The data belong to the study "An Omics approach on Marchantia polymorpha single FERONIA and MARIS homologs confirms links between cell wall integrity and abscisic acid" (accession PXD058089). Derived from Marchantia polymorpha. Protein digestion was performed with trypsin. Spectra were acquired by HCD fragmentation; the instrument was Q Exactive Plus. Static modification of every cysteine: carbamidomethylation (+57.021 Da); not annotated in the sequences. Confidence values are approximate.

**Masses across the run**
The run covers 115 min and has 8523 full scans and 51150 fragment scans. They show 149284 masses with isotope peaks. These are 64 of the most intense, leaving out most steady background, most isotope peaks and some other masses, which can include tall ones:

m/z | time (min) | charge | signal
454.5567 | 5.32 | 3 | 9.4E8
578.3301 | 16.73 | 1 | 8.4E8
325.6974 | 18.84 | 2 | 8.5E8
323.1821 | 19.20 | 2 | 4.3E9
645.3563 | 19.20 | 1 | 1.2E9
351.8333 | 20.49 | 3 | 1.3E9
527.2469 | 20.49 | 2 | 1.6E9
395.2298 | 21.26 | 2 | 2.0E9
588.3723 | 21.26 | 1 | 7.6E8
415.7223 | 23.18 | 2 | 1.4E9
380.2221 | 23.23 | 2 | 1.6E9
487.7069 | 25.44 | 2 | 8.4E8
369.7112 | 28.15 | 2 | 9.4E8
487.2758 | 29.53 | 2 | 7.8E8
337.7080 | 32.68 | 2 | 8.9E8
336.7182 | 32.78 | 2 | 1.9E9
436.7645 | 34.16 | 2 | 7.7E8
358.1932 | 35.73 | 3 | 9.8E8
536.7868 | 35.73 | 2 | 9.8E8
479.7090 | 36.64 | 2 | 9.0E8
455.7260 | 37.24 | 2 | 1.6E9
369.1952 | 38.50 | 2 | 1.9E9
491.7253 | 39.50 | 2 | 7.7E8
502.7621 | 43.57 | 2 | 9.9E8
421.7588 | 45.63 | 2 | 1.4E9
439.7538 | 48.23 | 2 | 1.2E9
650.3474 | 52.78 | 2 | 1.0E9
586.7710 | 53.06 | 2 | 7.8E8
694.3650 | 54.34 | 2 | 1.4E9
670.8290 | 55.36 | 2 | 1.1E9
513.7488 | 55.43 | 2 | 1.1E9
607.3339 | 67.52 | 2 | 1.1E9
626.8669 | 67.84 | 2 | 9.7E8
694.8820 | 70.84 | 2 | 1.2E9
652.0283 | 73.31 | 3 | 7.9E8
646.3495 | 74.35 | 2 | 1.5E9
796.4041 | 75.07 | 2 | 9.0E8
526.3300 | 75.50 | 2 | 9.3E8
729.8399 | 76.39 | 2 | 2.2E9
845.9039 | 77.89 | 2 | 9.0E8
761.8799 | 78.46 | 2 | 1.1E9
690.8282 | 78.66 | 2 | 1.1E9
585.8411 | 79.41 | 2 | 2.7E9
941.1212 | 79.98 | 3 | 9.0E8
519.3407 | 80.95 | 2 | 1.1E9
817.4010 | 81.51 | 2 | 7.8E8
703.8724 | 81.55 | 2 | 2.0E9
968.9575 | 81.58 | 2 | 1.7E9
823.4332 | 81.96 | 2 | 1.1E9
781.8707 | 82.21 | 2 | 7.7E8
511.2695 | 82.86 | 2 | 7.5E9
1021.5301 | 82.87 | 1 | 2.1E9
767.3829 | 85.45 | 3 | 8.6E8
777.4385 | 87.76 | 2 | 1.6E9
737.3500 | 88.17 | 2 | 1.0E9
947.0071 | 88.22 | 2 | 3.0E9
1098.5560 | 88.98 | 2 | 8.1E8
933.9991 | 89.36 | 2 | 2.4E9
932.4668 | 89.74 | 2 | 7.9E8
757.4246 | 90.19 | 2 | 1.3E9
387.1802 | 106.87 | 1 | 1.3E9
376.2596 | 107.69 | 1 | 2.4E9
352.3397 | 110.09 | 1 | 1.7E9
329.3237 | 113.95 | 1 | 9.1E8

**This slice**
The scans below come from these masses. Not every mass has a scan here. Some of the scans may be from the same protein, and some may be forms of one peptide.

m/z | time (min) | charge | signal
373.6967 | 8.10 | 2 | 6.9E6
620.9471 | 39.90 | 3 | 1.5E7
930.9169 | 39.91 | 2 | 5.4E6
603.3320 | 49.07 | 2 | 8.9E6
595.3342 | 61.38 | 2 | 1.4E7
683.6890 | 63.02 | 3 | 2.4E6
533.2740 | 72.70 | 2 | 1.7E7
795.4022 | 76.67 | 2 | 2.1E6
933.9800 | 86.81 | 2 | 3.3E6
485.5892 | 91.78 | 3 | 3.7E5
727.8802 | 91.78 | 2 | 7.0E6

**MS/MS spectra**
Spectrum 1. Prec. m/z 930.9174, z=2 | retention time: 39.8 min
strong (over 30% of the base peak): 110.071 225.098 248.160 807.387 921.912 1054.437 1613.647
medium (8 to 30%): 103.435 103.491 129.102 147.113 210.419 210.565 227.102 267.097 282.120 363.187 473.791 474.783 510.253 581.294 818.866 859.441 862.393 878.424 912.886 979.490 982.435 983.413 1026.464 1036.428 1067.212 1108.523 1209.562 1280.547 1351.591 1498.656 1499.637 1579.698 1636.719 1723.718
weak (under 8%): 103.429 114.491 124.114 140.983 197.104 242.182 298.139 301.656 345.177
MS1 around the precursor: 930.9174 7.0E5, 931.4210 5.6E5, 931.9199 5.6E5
Ranked matches:
* HSGPSGETETAPEAFDTK - 99%
Protein: 4-hydroxy-3-methylbut-2-enyl diphosphate reductase (AXG93_4874s1370, A0A176WHG2)
Fragment matches: 110.071 immonium H, 129.102 y1-H2O+, 147.113 y1+, 197.104 a2+, 225.098 b2+, 227.102 internal-PE, 248.160 y2+, 282.120 b3+, 298.139 internal-APE, 345.177 y3-H2O+, 363.187 y3+, 510.253 y4+, 581.294 y5+, 807.387 y7+, 818.866 y16++, 862.393 y17++, 878.424 y8+, 921.912 precursor-H2O++, 979.490 y9+, 983.413 b10+, 1036.428 b11-H2O+, 1054.437 b11+, 1108.523 y10+, 1209.562 y11+, 1280.547 b13+, 1351.591 b14+, 1498.656 b15+, 1579.698 y15+, 1613.647 b16+, 1636.719 y16+

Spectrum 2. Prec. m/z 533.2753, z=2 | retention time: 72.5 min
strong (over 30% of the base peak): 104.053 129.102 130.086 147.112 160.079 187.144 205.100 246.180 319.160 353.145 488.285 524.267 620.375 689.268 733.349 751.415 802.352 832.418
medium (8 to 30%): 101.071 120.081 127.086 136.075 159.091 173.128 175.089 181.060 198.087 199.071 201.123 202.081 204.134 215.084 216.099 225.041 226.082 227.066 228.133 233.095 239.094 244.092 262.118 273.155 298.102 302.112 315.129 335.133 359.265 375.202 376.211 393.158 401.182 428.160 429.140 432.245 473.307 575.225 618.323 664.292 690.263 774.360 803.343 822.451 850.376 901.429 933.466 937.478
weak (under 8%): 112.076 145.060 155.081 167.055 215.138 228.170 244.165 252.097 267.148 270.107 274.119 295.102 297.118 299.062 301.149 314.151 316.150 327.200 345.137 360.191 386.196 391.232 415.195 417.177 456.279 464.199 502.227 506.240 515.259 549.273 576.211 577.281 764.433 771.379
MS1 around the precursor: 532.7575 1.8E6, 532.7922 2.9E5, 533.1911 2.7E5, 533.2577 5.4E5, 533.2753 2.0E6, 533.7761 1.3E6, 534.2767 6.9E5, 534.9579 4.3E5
Ranked matches:
* QDAMFNLVK - 99%
Protein: 4-hydroxy-3-methylbut-2-enyl diphosphate reductase (AXG93_4874s1370, A0A176WHG2)
Fragment matches: 101.071 a1+, 104.053 immonium M, 120.081 immonium F, 129.102 y1-H2O+, 130.086 y1-NH3+, 147.112 y1+, 216.099 a2+, 226.082 b2-H2O+, 227.066 b2-NH3+, 228.133 internal-NL, 228.170 y2-H2O+, 244.092 b2+, 246.180 y2+, 262.118 internal-FN, 297.118 b3-H2O+, 298.102 b3-NH3+, 315.129 b3+, 327.200 internal-NLV, 359.265 y3+, 375.202 internal-FNL, 376.211 y6++, 393.158 internal-MFN, 428.160 b4-H2O+, 429.140 b4-NH3+, 456.279 y4-NH3+, 473.307 y4+, 506.240 internal-MFNL, 524.267 precursor-H2O++, 575.225 b5-H2O+, 576.211 b5-NH3+, 620.375 y5+, 689.268 b6-H2O+, 751.415 y6+, 802.352 b7-H2O+, 803.343 b7-NH3+, 822.451 y7+, 901.429 b8-H2O+, 937.478 y8+

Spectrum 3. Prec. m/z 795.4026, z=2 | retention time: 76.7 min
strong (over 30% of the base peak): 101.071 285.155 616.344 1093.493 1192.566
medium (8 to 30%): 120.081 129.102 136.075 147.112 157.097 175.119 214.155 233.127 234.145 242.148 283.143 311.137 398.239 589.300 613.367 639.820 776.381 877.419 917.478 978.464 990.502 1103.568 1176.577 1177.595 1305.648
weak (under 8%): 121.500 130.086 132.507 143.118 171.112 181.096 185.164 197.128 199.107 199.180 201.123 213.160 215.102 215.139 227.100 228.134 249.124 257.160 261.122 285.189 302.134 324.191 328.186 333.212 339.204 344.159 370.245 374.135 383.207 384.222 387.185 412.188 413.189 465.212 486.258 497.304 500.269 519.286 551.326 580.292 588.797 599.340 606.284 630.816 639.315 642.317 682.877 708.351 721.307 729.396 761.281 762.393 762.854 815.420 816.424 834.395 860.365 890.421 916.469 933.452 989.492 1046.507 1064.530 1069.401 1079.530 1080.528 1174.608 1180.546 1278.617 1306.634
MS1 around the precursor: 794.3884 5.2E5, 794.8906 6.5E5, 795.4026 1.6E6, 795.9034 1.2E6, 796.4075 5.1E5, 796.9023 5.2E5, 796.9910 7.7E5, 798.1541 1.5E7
Ranked matches:
* GVQIVDTTCPWVSK - 99%
Protein: 4-hydroxy-3-methylbut-2-enyl diphosphate reductase (AXG93_4874s1370, A0A176WHG2)
Fragment matches: 101.071 immonium Q, 129.102 a2+, 130.086 y1-NH3+, 147.112 y1+, 157.097 b2+, 185.164 internal-IV-CO, 213.160 internal-IV, 214.155 internal-QI-CO, 215.102 internal-VD, 228.134 internal-VQ, 234.145 y2+, 242.148 internal-QI, 257.160 a3+, 285.155 b3+, 328.186 internal-IVD, 333.212 y3+, 370.245 a4+, 383.207 internal-PWV, 398.239 b4+, 497.304 b5+, 519.286 y4+, 616.344 y5+, 708.351 y12-H2O++, 776.381 y6+, 877.419 y7+, 978.464 y8+, 1093.493 y9+, 1192.566 y10+, 1305.648 y11+

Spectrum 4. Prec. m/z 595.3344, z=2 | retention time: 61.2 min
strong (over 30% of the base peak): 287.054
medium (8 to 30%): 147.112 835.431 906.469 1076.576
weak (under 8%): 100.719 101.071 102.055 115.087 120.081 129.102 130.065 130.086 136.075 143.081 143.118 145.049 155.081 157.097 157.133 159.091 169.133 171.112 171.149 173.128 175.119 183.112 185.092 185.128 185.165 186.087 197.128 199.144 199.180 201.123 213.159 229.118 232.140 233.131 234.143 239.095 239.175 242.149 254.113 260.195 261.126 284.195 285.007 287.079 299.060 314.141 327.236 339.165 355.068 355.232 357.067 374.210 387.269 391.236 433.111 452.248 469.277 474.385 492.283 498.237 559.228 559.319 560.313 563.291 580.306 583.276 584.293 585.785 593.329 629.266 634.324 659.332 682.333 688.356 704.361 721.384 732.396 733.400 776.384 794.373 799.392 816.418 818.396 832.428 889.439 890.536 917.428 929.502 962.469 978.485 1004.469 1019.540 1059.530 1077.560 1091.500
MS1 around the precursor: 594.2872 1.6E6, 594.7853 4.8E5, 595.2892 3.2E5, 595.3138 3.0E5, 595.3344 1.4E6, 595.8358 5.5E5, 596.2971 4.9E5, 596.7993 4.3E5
Ranked matches:
* LGIANQTTMLK - 99%
Protein: 4-hydroxy-3-methylbut-2-enyl diphosphate reductase (AXG93_4874s1370, A0A176WHG2)
Fragment matches: 101.071 immonium Q, 129.102 y1-H2O+, 130.086 y1-NH3+, 143.118 a2+, 147.112 y1+, 171.112 b2+, 242.149 internal-GIA, 260.195 y2+, 284.195 b3+, 327.236 a4+, 355.232 b4+, 374.210 y3-NH3+, 391.236 y3+, 452.248 b5-NH3+, 469.277 b5+, 492.283 y4+, 580.306 b6-NH3+, 593.329 y5+, 704.361 y6-NH3+, 721.384 y6+, 818.396 y7-NH3+, 835.431 y7+, 889.439 y8-NH3+, 906.469 y8+, 1019.540 y9+, 1076.576 y10+

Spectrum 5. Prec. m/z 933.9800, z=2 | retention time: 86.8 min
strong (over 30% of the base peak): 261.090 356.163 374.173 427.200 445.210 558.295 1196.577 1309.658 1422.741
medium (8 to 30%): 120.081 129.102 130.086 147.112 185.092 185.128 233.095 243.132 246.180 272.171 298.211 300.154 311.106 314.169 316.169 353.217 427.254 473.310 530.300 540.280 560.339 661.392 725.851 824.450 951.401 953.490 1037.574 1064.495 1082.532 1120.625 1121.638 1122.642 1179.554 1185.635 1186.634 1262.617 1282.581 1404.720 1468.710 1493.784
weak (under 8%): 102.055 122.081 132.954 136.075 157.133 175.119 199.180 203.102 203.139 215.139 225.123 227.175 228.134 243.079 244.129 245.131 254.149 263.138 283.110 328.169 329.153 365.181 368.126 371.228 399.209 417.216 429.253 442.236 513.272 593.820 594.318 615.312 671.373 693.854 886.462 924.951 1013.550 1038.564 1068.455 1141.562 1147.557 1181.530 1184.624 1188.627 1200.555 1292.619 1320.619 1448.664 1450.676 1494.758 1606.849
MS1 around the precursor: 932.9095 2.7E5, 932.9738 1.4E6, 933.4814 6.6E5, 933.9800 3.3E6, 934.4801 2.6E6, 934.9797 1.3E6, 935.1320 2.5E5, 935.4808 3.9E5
Ranked matches:
* EMLALINEEYTSNIVK - 99%
Protein: 4-hydroxy-3-methylbut-2-enyl diphosphate reductase (AXG93_4874s1370, A0A176WHG2)
Fragment matches: 102.055 a1+, 129.102 y1-H2O+, 130.086 y1-NH3+, 136.075 immonium Y, 147.112 y1+, 157.133 internal-LA-CO, 185.128 internal-LA, 199.180 internal-LI-CO, 227.175 internal-LI, 228.134 internal-IN, 233.095 a2+, 243.079 b2-H2O+, 245.131 internal-ML, 246.180 y2+, 261.090 b2+, 298.211 internal-LAL, 316.169 internal-MLA, 356.163 b3-H2O+, 374.173 b3+, 417.216 a4+, 427.200 b4-H2O+, 429.253 internal-MLAL, 445.210 b4+, 473.310 y4+, 530.300 a5+, 540.280 b5-H2O+, 558.295 b5+, 560.339 y5+, 661.392 y6+, 671.373 b6+, 824.450 y7+, 953.490 y8+, 1082.532 y9+, 1179.554 y10-NH3+, 1196.577 y10+, 1309.658 y11+, 1404.720 y12-H2O+, 1422.741 y12+, 1493.784 y13+

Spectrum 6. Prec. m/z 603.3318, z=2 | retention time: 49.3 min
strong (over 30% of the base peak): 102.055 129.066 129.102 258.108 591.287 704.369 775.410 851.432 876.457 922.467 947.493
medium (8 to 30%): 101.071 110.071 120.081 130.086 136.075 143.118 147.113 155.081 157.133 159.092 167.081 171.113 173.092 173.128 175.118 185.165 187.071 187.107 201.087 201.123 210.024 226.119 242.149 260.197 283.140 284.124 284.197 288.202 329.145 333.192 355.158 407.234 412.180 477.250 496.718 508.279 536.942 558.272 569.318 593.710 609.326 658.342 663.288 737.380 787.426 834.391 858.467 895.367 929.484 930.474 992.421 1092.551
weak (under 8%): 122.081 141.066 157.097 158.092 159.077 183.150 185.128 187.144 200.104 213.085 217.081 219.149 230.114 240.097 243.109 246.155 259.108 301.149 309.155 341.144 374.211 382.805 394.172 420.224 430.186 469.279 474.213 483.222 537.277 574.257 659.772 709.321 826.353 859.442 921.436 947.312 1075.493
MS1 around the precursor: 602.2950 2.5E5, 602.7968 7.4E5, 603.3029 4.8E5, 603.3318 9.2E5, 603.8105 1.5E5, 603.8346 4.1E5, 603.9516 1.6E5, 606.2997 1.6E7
Compared with scan 4, this peptide measures about 15.99 Da heavier. The peaks in common include that scan's b2+, b3+, b5+, y1+ and y2+. Shifted by that mass: scan 4's y3+ to 407.234, y4+ to 508.279, y5+ to 609.326, y6+ to 737.380, y7+ to 851.432.
Ranked matches:
* LGIANQTTM(ox)LK - 99%
Protein: 4-hydroxy-3-methylbut-2-enyl diphosphate reductase (AXG93_4874s1370, A0A176WHG2)
Fragment matches: 101.071 immonium Q, 129.102 y1-H2O+, 130.086 y1-NH3+, 143.118 a2+, 147.113 y1+, 171.113 b2+, 260.197 y2+, 284.197 b3+, 407.234 y3+, 469.279 b5+, 508.279 y4+, 609.326 y5+, 737.380 y6+, 787.426 y7-CH4SO+, 851.432 y7+, 858.467 y8-CH4SO+, 922.467 y8+

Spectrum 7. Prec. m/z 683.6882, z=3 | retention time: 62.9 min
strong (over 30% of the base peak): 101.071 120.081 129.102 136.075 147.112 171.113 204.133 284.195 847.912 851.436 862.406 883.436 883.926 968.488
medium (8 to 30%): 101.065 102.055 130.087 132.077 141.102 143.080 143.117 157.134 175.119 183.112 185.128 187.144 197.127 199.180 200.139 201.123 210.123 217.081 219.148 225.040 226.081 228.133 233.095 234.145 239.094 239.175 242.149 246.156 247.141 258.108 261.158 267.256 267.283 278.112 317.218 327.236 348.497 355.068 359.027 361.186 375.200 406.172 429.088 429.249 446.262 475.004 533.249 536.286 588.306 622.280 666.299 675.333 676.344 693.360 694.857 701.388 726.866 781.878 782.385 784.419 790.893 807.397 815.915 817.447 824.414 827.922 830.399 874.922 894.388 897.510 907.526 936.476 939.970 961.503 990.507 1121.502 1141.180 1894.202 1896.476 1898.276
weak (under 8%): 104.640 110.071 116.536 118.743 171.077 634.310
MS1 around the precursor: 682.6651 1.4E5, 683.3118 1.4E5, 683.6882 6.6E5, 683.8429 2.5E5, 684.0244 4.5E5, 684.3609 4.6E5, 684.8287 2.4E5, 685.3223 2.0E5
Compared with scan 6, the neutral mass is about 843.39 Da heavier. Shared peaks include that scan's b2+, b3+ and y1+.
Ranked matches:
* LGIANQTTM(ox)LKGETEEIGK - 99%
Protein: 4-hydroxy-3-methylbut-2-enyl diphosphate reductase (AXG93_4874s1370, A0A176WHG2)
Fragment matches: 101.071 immonium Q, 102.055 immonium E, 129.102 y1-H2O+, 130.087 y1-NH3+, 143.117 a2+, 147.112 y1+, 171.113 b2+, 204.133 y2+, 242.149 internal-GIA, 284.195 b3+, 317.218 y3+, 446.262 y4+, 676.344 y6+, 726.866 y13++, 781.878 y14-H2O++, 782.385 y14-NH3++, 790.893 y14++, 815.915 y15-CH4SO++, 847.912 y15++, 851.436 y16-CH4SO++, 862.406 y8+, 874.922 y16-NH3++, 883.436 y16++, 939.970 y17++, 968.488 y18++, 990.507 y9+

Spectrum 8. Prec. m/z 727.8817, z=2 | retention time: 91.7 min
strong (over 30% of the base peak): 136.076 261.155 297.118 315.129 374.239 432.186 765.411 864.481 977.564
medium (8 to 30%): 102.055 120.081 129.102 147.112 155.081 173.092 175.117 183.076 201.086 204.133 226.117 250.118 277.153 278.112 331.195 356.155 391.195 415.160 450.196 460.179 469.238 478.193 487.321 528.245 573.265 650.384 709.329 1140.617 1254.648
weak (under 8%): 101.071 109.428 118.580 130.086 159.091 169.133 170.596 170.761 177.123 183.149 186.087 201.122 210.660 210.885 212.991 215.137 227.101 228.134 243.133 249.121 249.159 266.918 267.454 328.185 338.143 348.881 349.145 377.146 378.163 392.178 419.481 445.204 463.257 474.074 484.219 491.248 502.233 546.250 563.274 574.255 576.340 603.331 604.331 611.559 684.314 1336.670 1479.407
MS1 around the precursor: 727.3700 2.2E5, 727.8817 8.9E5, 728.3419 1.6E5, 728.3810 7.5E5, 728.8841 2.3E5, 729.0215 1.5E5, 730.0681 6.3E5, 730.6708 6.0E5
Ranked matches:
* EANYLVDYILGGK - 99%
Protein: 4-hydroxy-3-methylbut-2-enyl diphosphate reductase (AXG93_4874s1370, A0A176WHG2)
Fragment matches: 102.055 a1+, 129.102 y1-H2O+, 130.086 y1-NH3+, 136.076 immonium Y, 147.112 y1+, 173.092 a2+, 183.076 b2-H2O+, 186.087 internal-AN, 201.086 b2+, 204.133 y2+, 228.134 internal-LGG, 249.159 internal-YL-CO, 250.118 internal-NY-CO, 261.155 y3+, 277.153 internal-YL, 278.112 internal-NY, 297.118 b3-H2O+, 315.129 b3+, 328.185 internal-LVD, 374.239 y4+, 378.163 internal-VDY, 391.195 internal-NYL, 392.178 internal-DYI, 450.196 a4+, 460.179 b4-H2O+, 478.193 b4+, 487.321 y5+, 491.248 internal-YLVD, 573.265 b5-H2O+, 650.384 y6+, 765.411 y7+, 864.481 y8+, 977.564 y9+, 1140.617 y10+

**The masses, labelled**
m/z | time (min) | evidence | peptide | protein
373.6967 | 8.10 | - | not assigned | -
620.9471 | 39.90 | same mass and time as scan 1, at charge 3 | HSGPSGETETAPEAFDTK | 4-hydroxy-3-methylbut-2-enyl diphosphate reductase (A0A176WHG2)
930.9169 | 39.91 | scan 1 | HSGPSGETETAPEAFDTK | 4-hydroxy-3-methylbut-2-enyl diphosphate reductase (A0A176WHG2)
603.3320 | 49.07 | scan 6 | LGIANQTTM(ox)LK | 4-hydroxy-3-methylbut-2-enyl diphosphate reductase (A0A176WHG2)
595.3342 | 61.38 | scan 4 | LGIANQTTMLK | 4-hydroxy-3-methylbut-2-enyl diphosphate reductase (A0A176WHG2)
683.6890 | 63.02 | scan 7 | LGIANQTTM(ox)LKGETEEIGK | 4-hydroxy-3-methylbut-2-enyl diphosphate reductase (A0A176WHG2)
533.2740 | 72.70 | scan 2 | QDAMFNLVK | 4-hydroxy-3-methylbut-2-enyl diphosphate reductase (A0A176WHG2)
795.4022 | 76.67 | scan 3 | GVQIVDTTCPWVSK | 4-hydroxy-3-methylbut-2-enyl diphosphate reductase (A0A176WHG2)
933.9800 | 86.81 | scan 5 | EMLALINEEYTSNIVK | 4-hydroxy-3-methylbut-2-enyl diphosphate reductase (A0A176WHG2)
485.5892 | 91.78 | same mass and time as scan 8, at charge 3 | EANYLVDYILGGK | 4-hydroxy-3-methylbut-2-enyl diphosphate reductase (A0A176WHG2)
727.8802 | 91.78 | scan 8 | EANYLVDYILGGK | 4-hydroxy-3-methylbut-2-enyl diphosphate reductase (A0A176WHG2)

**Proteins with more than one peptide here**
- Scans 1, 2, 3, 4, 5, 6, 7 and 8: 7 peptides of 4-hydroxy-3-methylbut-2-enyl diphosphate reductase (AXG93_4874s1370, A0A176WHG2). These scans cover residues 58-75, 97-112, 220-233, 277-289, 321-339 and 372-380 of its 485 residues.